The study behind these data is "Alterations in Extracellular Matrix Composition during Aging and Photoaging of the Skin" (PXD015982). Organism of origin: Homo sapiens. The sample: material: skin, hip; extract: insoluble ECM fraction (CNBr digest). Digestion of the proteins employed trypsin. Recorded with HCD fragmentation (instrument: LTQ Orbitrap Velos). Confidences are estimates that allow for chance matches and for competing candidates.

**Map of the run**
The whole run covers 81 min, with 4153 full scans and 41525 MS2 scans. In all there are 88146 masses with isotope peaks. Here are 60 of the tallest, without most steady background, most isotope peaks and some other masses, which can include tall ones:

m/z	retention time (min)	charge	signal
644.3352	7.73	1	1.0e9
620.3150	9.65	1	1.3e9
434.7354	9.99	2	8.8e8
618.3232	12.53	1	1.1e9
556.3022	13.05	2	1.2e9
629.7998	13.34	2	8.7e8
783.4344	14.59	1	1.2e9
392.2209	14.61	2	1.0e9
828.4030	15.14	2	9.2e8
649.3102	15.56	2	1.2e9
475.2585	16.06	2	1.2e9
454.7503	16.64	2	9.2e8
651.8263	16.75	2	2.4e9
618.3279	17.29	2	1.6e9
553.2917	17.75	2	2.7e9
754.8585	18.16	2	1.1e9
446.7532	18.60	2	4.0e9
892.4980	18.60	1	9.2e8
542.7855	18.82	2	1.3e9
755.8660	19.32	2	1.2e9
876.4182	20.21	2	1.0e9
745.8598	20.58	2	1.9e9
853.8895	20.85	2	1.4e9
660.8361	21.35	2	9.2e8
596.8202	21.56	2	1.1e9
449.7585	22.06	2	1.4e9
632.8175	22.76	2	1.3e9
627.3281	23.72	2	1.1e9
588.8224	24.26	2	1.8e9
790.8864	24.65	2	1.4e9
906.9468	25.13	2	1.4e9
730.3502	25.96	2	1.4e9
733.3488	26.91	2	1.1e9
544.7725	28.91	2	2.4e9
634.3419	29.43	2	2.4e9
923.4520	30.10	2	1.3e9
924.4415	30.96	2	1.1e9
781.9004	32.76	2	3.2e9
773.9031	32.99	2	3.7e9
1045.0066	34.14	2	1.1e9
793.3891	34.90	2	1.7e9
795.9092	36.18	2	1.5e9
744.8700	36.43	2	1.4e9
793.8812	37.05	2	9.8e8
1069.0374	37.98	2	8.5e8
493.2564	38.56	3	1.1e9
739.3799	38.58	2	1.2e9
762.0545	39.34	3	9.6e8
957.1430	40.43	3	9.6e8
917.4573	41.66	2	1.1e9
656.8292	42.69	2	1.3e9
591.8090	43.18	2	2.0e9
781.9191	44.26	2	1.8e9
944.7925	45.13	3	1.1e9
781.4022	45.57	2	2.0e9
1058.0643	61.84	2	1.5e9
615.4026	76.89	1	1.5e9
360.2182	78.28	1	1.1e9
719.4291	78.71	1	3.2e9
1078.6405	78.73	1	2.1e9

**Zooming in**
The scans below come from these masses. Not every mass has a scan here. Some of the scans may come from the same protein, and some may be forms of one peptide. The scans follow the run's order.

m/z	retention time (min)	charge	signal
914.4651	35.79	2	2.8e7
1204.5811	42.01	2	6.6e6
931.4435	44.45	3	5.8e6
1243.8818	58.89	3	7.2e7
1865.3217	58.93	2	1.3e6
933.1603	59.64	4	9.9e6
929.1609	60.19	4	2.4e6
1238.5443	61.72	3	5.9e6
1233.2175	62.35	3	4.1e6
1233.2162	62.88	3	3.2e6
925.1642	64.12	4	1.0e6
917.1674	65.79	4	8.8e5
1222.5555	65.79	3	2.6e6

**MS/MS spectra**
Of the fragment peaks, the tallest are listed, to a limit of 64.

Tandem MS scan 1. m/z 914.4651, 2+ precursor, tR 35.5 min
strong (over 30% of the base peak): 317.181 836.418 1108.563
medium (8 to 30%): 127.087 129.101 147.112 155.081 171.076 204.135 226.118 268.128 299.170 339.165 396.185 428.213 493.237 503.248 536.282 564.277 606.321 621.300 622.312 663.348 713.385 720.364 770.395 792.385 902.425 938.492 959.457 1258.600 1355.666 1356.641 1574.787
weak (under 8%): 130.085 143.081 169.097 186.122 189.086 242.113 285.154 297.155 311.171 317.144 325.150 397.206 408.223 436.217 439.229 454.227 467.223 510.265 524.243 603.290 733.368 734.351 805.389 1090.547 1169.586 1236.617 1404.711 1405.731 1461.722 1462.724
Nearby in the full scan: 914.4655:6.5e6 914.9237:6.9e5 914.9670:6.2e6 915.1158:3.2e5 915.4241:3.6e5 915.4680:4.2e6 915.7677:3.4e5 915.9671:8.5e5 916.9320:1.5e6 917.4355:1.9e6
Suggested sequence: VGPP[Oxidation]GPAGAP[Oxidation]GPAGPLGEP[Oxidation]GK (more likely than not)
Source protein: Collagen alpha-2(V) chain (COL5A2, P05997), if the peptide is right
Matched peaks: {"317.181": "y3", "1108.563": "y12", "836.418": "y19 2+", "155.081": "internal GP", "1574.787": "y18", "204.135": "y2", "268.128": "internal GPP[Oxidation]", "171.076": "internal P[Oxidation]G", "396.185": "internal P[Oxidation]GPAG", "493.237": "internal PP[Oxidation]GPAG", "938.492": "y10", "720.364": "b9", "713.385": "y7", "770.395": "y8", "127.087": "internal GP-CO", "503.248": "y5", "147.112": "y1", "129.101": "a2", "299.170": "y3-H2O", "226.118": "internal GPA", "339.165": "internal P[Oxidation]GPA", "428.213": "y4-H2O", "397.206": "internal PLGE", "325.150": "internal GPP[Oxidation]G", "467.223": "internal P[Oxidation]GPAGA", "186.122": "y2-H2O", "436.217": "internal PP[Oxidation]GPA", "130.085": "y1-NH3", "1404.711": "y16", "297.155": "internal PAGA", "143.081": "internal P[Oxidation]G-CO", "242.113": "internal GAP[Oxidation]", "1462.724": "y17 isotope", "1461.722": "y17", "1236.617": "y14", "169.097": "internal PA", "1090.547": "y12-H2O"}

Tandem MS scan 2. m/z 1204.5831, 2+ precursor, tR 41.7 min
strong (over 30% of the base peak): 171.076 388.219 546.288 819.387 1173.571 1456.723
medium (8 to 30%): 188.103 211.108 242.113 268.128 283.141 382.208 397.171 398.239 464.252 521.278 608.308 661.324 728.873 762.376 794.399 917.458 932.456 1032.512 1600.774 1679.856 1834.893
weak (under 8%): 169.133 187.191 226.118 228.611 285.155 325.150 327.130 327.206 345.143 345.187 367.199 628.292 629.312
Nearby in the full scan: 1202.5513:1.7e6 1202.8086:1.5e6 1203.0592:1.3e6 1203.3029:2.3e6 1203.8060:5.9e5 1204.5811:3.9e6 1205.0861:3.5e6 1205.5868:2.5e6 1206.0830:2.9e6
Suggested sequence: GETGPP[Oxidation]GPVGSP[Oxidation]GLP[Oxidation]GAIGTDGTP[Oxidation]GAK (less likely)
Source protein: Collagen alpha-2(V) chain (COL5A2, P05997), if the peptide is right
Matched peaks: {"388.219": "y4", "1173.571": "y13", "1456.723": "y16", "171.076": "internal P[Oxidation]G", "546.288": "y6", "819.387": "y9", "242.113": "internal P[Oxidation]GA", "1600.774": "y18", "464.252": "internal PP[Oxidation]GPV", "268.128": "internal GPP[Oxidation]", "661.324": "y7", "1032.512": "y23 2+", "762.376": "y8", "728.873": "y16 2+", "932.456": "y10", "211.108": "internal PP[Oxidation]", "327.130": "b4-H2O", "367.199": "internal P[Oxidation]GPV", "345.143": "b4", "325.150": "internal GPP[Oxidation]G"}

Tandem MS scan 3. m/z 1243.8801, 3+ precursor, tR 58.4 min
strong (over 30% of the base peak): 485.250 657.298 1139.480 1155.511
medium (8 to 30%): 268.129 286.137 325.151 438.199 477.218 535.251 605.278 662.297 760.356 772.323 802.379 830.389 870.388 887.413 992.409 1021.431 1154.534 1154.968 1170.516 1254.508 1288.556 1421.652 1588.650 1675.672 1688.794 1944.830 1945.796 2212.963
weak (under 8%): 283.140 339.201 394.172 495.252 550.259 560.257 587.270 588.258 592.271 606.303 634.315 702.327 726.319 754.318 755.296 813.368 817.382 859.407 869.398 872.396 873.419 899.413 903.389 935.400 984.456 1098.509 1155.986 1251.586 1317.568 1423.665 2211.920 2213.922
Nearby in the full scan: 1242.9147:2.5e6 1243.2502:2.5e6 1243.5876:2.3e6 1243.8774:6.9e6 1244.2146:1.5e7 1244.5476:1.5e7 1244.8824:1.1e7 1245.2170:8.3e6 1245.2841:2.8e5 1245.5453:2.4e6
Suggested sequence: GPQGHQGPAGPP[Oxidation]GPP[Oxidation]GPP[Oxidation]GPP[Oxidation]GVSGGGYDFGYDGDFYR (more likely than not)
Source protein: Collagen alpha-2(I) chain (COL1A2, P08123), if the peptide is right
Matched peaks: {"657.298": "y5", "1139.480": "y9", "485.250": "y3", "1154.534": "b13", "887.413": "b10", "772.323": "y6", "535.251": "internal PP[Oxidation]GPP[Oxidation]G", "268.129": "internal GPP[Oxidation]", "1675.672": "y15", "992.409": "y8", "1421.652": "b16", "830.389": "b9", "605.278": "b6", "1254.508": "y10", "1021.431": "y19 2+", "662.297": "b7", "477.218": "b5", "870.388": "b10-NH3", "438.199": "internal P[Oxidation]GPP[Oxidation]G", "1688.794": "b19", "1588.650": "y14", "325.151": "internal GPP[Oxidation]G", "1288.556": "y25 2+", "755.296": "y6-NH3", "984.456": "b11", "283.140": "b3", "1251.586": "b14", "754.318": "y6-H2O", "587.270": "b6-H2O", "869.398": "b10-H2O", "2211.920": "y21", "813.368": "b9-NH3", "702.327": "b16-H2O 2+", "588.258": "b6-NH3", "935.400": "y7"}

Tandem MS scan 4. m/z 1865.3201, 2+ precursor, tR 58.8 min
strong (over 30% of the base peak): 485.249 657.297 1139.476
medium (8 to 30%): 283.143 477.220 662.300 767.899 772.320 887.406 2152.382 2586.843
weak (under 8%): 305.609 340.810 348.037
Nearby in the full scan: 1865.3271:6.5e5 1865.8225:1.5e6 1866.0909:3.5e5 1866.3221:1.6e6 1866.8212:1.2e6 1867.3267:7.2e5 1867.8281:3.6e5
Suggested sequence: GPQGHQGPAGPP[Oxidation]GP[Oxidation]P[Oxidation]GPPGPP[Oxidation]GVSGGGYDFGYDGDFYR (less likely); GPQGHQGPAGP[Oxidation]P[Oxidation]GPP[Oxidation]GPPGPP[Oxidation]GVSGGGYDFGYDGDFYR (less likely); GPQGHQGPAGPP[Oxidation]GP[Oxidation]P[Oxidation]GPP[Oxidation]GPPGVSGGGYDFGYDGDFYR (less likely); GPQGHQGPAGP[Oxidation]P[Oxidation]GPP[Oxidation]GPP[Oxidation]GPPGVSGGGYDFGYDGDFYR (less likely)
Positional isomers that this scan does not fully resolve.
Source protein: Collagen alpha-2(I) chain (COL1A2, P08123), if the peptide is right
Matched peaks, assuming the first: {"657.297": "y5", "485.249": "y3", "1139.476": "y9", "772.320": "y6", "887.406": "b10", "283.143": "b3", "662.300": "b7", "477.220": "b5"}

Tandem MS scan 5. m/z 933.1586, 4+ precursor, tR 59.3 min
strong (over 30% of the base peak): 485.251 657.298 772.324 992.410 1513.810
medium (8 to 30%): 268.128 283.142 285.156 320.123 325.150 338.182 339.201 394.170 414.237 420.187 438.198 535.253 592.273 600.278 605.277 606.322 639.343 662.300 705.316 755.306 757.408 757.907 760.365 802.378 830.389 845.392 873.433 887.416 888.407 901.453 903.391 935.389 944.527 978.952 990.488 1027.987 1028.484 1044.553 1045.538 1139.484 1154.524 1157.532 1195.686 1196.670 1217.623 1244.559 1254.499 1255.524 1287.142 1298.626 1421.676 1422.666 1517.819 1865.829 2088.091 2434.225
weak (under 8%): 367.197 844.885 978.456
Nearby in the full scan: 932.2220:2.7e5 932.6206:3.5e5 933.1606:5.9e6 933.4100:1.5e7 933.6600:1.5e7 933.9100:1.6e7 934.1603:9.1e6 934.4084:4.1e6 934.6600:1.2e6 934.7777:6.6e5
Suggested sequence: GPQGHQGPAGPP[Oxidation]GPP[Oxidation]GP[Oxidation]PGPP[Oxidation]GVSGGGYDFGYDGDFYR (less likely); GPQGHQGPAGP[Oxidation]PGPP[Oxidation]GPP[Oxidation]GPP[Oxidation]GVSGGGYDFGYDGDFYR (less likely)
Positional isomers that this scan does not fully resolve.
Source protein: Collagen alpha-2(I) chain (COL1A2, P08123), if the peptide is right
Matched peaks, assuming the first: {"657.298": "y5", "485.251": "y3", "992.410": "y8", "772.324": "y6", "268.128": "internal GPP[Oxidation]", "1139.484": "y9", "935.389": "y7", "1254.499": "y10", "535.253": "internal PP[Oxidation]GPP[Oxidation]G", "887.416": "b10", "283.142": "b3", "600.278": "y4", "1028.484": "b23 2+ isotope", "1154.524": "b13", "830.389": "b9", "605.277": "b6", "338.182": "y2", "438.198": "internal P[Oxidation]GPP[Oxidation]G", "755.306": "y6-NH3", "1027.987": "b23 2+", "662.300": "b7", "320.123": "internal DFG", "978.952": "b22 2+ isotope", "325.150": "internal GPP[Oxidation]G", "844.885": "b19 2+", "978.456": "b22 2+", "367.197": "internal PP[Oxidation]GV"}

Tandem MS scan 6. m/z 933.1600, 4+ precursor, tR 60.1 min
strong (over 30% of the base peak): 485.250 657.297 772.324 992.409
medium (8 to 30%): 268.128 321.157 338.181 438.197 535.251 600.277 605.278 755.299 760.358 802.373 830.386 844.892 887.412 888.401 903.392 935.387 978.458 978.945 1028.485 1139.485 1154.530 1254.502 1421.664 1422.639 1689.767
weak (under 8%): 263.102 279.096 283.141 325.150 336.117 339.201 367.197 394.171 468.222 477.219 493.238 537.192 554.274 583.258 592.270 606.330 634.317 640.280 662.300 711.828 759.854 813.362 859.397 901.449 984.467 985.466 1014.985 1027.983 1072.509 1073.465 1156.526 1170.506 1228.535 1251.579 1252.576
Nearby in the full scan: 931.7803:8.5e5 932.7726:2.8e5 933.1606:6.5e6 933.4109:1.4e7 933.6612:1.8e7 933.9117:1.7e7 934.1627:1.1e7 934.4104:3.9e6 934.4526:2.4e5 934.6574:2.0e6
Suggested sequence: GPQGHQGPAGPP[Oxidation]GPP[Oxidation]GPP[Oxidation]GPP[Oxidation]GVSGGGYDFGYDGDFYR (more likely than not)
Source protein: Collagen alpha-2(I) chain (COL1A2, P08123), if the peptide is right
Matched peaks: {"485.250": "y3", "657.297": "y5", "772.324": "y6", "992.409": "y8", "1139.485": "y9", "935.387": "y7", "887.412": "b10", "535.251": "internal PP[Oxidation]GPP[Oxidation]G", "600.277": "y4", "268.128": "internal GPP[Oxidation]", "1254.502": "y10", "338.181": "y2", "844.892": "b19 2+", "1154.530": "b13", "605.278": "b6", "830.386": "b9", "438.197": "internal P[Oxidation]GPP[Oxidation]G", "1028.485": "b23 2+ isotope", "978.458": "b22 2+", "321.157": "y2-NH3", "760.358": "b17 2+ isotope", "1421.664": "b16", "755.299": "y6-NH3", "662.300": "b7", "477.219": "b5", "283.141": "b3", "279.096": "internal YD", "1027.983": "b23 2+", "813.362": "b9-NH3", "1252.576": "b14 isotope", "325.150": "internal GPP[Oxidation]G", "263.102": "internal DF", "759.854": "b17 2+", "468.222": "y3-NH3", "985.466": "b11 isotope", "493.238": "internal PAGPP[Oxidation]G", "367.197": "internal PP[Oxidation]GV", "336.117": "internal GYD", "984.467": "b11", "1251.579": "b14"}

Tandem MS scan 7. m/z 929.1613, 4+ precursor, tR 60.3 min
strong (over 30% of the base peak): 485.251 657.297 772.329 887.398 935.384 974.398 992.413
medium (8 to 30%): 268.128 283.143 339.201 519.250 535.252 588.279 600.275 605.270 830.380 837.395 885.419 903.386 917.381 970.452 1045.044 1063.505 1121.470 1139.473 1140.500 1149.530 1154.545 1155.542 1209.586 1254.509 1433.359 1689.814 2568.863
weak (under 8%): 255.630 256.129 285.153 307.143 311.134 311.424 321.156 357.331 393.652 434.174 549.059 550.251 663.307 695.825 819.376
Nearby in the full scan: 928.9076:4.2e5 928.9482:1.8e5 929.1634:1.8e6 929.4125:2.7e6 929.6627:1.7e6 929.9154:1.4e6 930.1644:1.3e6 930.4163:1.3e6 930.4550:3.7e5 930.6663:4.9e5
Suggested sequence: GPQGHQGPAGPP[Oxidation]GP[Oxidation]PGPPGPP[Oxidation]GVSGGGYDFGYDGDFYR (less likely); GPQGHQGPAGP[Oxidation]PGPP[Oxidation]GPPGPP[Oxidation]GVSGGGYDFGYDGDFYR (less likely); GPQGHQGPAGP[Oxidation]PGPPGPP[Oxidation]GPP[Oxidation]GVSGGGYDFGYDGDFYR (less likely)
Positional isomers that this scan does not fully resolve.
Source protein: Collagen alpha-2(I) chain (COL1A2, P08123), if the peptide is right
Matched peaks, assuming the first: {"485.251": "y3", "772.329": "y6", "992.413": "y8", "657.297": "y5", "887.398": "b10", "974.398": "y8-H2O", "935.384": "y7", "1254.509": "y10", "268.128": "internal GPP[Oxidation]", "970.452": "b22 2+", "830.380": "b9", "535.252": "internal PP[Oxidation]GP[Oxidation]PG", "1139.473": "y9", "1121.470": "y9-H2O", "600.275": "y4", "1155.542": "b13 isotope", "917.381": "y7-H2O", "1063.505": "b24 2+", "283.143": "b3", "1154.545": "b13", "885.419": "b20 2+", "605.270": "b6", "321.156": "y2-NH3"}

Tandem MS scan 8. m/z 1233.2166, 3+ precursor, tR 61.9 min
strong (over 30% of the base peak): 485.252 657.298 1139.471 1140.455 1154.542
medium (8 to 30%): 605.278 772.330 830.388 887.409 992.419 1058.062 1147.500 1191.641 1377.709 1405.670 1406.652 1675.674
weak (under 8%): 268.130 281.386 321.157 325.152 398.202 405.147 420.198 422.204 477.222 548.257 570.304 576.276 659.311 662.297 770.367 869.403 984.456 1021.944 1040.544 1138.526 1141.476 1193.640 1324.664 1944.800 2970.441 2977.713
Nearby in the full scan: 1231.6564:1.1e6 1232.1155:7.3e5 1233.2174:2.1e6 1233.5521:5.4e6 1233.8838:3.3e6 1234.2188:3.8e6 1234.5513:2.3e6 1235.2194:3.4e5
Suggested sequence: GPQGHQGPAGPP[Oxidation]GPPGPPGPP[Oxidation]GVSGGGYDFGYDGDFYR (less likely); GPQGHQGPAGPPGPP[Oxidation]GPPGPP[Oxidation]GVSGGGYDFGYDGDFYR (less likely)
Positional isomers that this scan does not fully resolve.
Source protein: Collagen alpha-2(I) chain (COL1A2, P08123), if the peptide is right
Matched peaks, assuming the first: {"657.298": "y5", "485.252": "y3", "1139.471": "y9", "1154.542": "b13", "772.330": "y6", "1675.674": "y15", "887.409": "b10", "830.388": "b9", "1405.670": "b16", "992.419": "y8", "605.278": "b6", "869.403": "b10-H2O", "984.456": "b11", "268.130": "internal GPP[Oxidation]", "662.297": "b7", "1944.800": "y18", "321.157": "y2-NH3", "548.257": "internal PQGHQ", "422.204": "internal P[Oxidation]GPPG", "477.222": "b5", "325.152": "internal GPP[Oxidation]G", "420.198": "internal PQGH"}

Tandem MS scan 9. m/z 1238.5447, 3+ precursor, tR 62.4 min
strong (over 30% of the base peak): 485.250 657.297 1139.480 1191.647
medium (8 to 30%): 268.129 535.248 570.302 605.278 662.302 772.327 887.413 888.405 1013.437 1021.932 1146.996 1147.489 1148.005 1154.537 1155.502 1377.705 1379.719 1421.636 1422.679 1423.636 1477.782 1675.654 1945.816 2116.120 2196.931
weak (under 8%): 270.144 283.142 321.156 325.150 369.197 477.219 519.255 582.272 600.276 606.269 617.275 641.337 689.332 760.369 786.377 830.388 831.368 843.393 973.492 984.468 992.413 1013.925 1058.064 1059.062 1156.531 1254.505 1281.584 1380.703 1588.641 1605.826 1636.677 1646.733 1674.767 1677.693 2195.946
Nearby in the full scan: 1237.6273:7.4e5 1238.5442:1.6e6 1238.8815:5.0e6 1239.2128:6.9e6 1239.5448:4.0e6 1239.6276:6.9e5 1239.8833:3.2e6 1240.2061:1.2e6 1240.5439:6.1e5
Suggested sequence: GPQGHQGPAGPP[Oxidation]GPP[Oxidation]GPP[Oxidation]GPPGVSGGGYDFGYDGDFYR (more likely than not)
Source protein: Collagen alpha-2(I) chain (COL1A2, P08123), if the peptide is right
Matched peaks: {"485.250": "y3", "657.297": "y5", "1139.480": "y9", "268.129": "internal GPP[Oxidation]", "1675.654": "y15", "1147.489": "y22 2+ isotope", "1154.537": "b13", "887.413": "b10", "772.327": "y6", "1421.636": "b16", "1146.996": "y22 2+", "1013.437": "y19 2+", "662.302": "b7", "2196.931": "y21 isotope", "605.278": "b6", "535.248": "internal PP[Oxidation]GPP[Oxidation]G", "283.142": "b3", "325.150": "internal GPP[Oxidation]G", "477.219": "b5", "830.388": "b9", "600.276": "y4", "992.413": "y8", "1588.641": "y14", "1254.505": "y10", "2195.946": "y21", "984.468": "b11", "582.272": "y4-H2O", "519.255": "internal PP[Oxidation]GPPG", "321.156": "y2-NH3"}

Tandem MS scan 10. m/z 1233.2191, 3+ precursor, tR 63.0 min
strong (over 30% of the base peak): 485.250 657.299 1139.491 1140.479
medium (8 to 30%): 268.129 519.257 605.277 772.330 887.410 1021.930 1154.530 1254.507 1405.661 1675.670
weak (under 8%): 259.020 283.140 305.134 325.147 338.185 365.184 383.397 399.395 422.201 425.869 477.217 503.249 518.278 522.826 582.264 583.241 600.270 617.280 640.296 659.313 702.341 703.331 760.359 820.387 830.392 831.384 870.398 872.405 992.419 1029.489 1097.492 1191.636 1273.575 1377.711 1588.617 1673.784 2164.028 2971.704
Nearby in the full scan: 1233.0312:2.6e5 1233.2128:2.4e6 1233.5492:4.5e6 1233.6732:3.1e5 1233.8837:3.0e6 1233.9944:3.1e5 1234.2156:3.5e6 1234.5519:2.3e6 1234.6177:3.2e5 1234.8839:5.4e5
Suggested sequence: GPQGHQGPAGPP[Oxidation]GPPGPP[Oxidation]GPPGVSGGGYDFGYDGDFYR (less likely); GPQGHQGPAGPP[Oxidation]GPPGPPGPP[Oxidation]GVSGGGYDFGYDGDFYR (less likely)
Positional isomers that this scan does not fully resolve.
Source protein: Collagen alpha-2(I) chain (COL1A2, P08123), if the peptide is right
Matched peaks, assuming the first: {"657.299": "y5", "485.250": "y3", "1139.491": "y9", "887.410": "b10", "1154.530": "b13", "1675.670": "y15", "772.330": "y6", "605.277": "b6", "1405.661": "b16", "519.257": "internal PP[Oxidation]GPPG", "268.129": "internal GPP[Oxidation]", "1254.507": "y10", "830.392": "b9", "477.217": "b5", "422.201": "internal P[Oxidation]GPPG", "870.398": "b10-NH3", "992.419": "y8", "1588.617": "y14", "1097.492": "b12", "703.331": "b16 2+", "600.270": "y4", "617.280": "b14-H2O 2+", "283.140": "b3", "582.264": "y4-H2O", "583.241": "y4-NH3", "365.184": "internal PP[Oxidation]GP", "338.185": "y2"}

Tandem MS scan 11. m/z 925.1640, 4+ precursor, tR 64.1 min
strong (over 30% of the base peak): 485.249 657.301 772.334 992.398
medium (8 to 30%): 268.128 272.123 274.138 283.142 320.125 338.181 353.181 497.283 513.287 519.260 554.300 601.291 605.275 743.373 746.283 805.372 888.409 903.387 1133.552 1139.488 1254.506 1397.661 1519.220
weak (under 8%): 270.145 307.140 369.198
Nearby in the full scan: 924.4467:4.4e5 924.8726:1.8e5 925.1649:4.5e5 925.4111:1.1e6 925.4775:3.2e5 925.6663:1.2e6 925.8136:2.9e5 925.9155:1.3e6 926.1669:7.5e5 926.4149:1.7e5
Suggested sequence: no confident match

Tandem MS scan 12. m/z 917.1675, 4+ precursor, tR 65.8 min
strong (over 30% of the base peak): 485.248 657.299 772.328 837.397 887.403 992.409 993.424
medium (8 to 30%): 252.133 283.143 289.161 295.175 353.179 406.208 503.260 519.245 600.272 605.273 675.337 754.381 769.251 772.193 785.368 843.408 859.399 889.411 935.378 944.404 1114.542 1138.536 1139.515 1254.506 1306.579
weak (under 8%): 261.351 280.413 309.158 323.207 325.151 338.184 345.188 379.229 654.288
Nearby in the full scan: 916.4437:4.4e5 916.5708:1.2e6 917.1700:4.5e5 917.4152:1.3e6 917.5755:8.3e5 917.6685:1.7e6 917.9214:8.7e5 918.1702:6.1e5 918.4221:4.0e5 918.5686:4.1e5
Suggested sequence: GPQGHQGPAGPPGPPGPPGPPGVSGGGYDFGYDGDFYR (highly likely)
Source protein: Collagen alpha-2(I) chain (COL1A2, P08123)
Matched peaks: {"485.248": "y3", "657.299": "y5", "992.409": "y8", "772.328": "y6", "887.403": "b10", "1138.536": "b13", "935.378": "y7", "1254.506": "y10", "252.133": "internal GPP", "503.260": "internal PPGPPG", "283.143": "b3", "605.273": "b6", "406.208": "internal PGPPG", "600.272": "y4", "338.184": "y2"}

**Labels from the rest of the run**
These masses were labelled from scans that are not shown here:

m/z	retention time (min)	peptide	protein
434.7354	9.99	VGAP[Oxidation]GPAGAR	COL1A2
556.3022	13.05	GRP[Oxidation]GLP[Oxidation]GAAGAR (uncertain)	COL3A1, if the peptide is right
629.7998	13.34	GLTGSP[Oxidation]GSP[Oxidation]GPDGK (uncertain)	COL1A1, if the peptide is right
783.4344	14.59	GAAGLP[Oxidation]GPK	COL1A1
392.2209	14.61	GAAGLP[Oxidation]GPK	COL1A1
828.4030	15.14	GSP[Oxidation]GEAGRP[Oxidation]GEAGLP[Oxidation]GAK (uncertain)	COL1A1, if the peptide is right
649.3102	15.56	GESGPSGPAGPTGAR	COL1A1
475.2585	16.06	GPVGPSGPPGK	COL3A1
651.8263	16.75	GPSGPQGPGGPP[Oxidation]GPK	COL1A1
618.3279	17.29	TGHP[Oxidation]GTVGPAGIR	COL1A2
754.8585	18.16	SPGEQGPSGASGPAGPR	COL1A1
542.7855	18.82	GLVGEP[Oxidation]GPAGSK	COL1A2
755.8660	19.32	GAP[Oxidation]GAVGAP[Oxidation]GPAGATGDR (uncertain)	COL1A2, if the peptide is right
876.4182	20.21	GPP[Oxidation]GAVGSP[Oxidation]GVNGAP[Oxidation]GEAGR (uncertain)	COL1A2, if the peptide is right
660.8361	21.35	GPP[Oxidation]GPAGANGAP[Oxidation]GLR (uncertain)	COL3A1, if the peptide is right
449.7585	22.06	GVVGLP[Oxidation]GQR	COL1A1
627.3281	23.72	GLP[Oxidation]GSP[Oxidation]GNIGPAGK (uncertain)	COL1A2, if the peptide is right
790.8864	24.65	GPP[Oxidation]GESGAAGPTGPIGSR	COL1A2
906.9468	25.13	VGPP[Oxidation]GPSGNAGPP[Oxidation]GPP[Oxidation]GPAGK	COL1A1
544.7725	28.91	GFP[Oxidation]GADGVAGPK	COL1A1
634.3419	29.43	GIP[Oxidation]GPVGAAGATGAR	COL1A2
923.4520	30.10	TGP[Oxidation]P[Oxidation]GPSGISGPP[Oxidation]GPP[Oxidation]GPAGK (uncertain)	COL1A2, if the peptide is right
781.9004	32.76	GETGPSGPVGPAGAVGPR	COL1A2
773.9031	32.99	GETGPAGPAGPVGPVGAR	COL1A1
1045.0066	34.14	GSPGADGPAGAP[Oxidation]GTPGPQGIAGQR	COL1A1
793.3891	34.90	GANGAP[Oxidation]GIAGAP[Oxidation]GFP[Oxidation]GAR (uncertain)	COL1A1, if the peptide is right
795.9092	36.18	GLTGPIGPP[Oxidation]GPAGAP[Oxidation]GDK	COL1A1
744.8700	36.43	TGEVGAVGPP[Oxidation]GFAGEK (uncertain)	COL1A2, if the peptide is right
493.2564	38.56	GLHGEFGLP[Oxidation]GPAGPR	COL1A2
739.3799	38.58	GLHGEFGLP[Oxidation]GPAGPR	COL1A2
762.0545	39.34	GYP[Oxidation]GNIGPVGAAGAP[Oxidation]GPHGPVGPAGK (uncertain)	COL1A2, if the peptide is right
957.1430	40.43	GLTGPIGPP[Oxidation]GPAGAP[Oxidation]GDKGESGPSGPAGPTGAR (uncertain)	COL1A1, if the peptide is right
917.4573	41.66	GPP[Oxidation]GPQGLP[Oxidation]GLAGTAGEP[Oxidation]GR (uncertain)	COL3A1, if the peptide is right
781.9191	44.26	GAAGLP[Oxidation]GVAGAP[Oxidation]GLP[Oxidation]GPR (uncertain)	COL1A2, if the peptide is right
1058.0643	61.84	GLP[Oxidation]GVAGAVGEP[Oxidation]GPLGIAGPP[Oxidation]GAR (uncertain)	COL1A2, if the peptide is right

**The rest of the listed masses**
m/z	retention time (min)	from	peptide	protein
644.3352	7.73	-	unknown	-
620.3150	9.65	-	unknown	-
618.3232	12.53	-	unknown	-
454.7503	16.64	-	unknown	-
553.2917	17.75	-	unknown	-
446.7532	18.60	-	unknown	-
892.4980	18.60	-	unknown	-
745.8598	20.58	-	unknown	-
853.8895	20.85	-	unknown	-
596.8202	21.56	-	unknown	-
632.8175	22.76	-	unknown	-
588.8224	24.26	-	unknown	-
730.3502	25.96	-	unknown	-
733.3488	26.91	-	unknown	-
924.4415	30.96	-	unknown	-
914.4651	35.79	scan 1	VGPP[Oxidation]GPAGAP[Oxidation]GPAGPLGEP[Oxidation]GK (uncertain)	COL5A2, if the peptide is right
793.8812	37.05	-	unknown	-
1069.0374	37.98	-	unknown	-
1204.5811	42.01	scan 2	GETGPP[Oxidation]GPVGSP[Oxidation]GLP[Oxidation]GAIGTDGTP[Oxidation]GAK (only a guess)	COL5A2, if the peptide is right
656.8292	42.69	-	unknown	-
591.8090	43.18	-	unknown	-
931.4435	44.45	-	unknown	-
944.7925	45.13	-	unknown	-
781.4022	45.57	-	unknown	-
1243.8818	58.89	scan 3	GPQGHQGPAGPP[Oxidation]GPP[Oxidation]GPP[Oxidation]GPP[Oxidation]GVSGGGYDFGYDGDFYR (uncertain)	COL1A2, if the peptide is right
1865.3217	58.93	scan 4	GPQGHQGPAGPP[Oxidation]GP[Oxidation]P[Oxidation]GPPGPP[Oxidation]GVSGGGYDFGYDGDFYR (only a guess)	COL1A2, if the peptide is right
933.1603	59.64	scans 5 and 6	GPQGHQGPAGPP[Oxidation]GPP[Oxidation]GPP[Oxidation]GPP[Oxidation]GVSGGGYDFGYDGDFYR (uncertain)	COL1A2, if the peptide is right
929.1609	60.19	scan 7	GPQGHQGPAGPP[Oxidation]GP[Oxidation]PGPPGPP[Oxidation]GVSGGGYDFGYDGDFYR (only a guess)	COL1A2, if the peptide is right
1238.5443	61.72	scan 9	GPQGHQGPAGPP[Oxidation]GPP[Oxidation]GPP[Oxidation]GPPGVSGGGYDFGYDGDFYR (uncertain)	COL1A2, if the peptide is right
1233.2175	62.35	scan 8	GPQGHQGPAGPP[Oxidation]GPPGPPGPP[Oxidation]GVSGGGYDFGYDGDFYR (only a guess)	COL1A2, if the peptide is right
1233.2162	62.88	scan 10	GPQGHQGPAGPP[Oxidation]GPPGPP[Oxidation]GPPGVSGGGYDFGYDGDFYR (only a guess)	COL1A2, if the peptide is right
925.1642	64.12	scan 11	unknown	-
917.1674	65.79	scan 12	GPQGHQGPAGPPGPPGPPGPPGVSGGGYDFGYDGDFYR	COL1A2
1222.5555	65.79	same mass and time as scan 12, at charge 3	GPQGHQGPAGPPGPPGPPGPPGVSGGGYDFGYDGDFYR	COL1A2
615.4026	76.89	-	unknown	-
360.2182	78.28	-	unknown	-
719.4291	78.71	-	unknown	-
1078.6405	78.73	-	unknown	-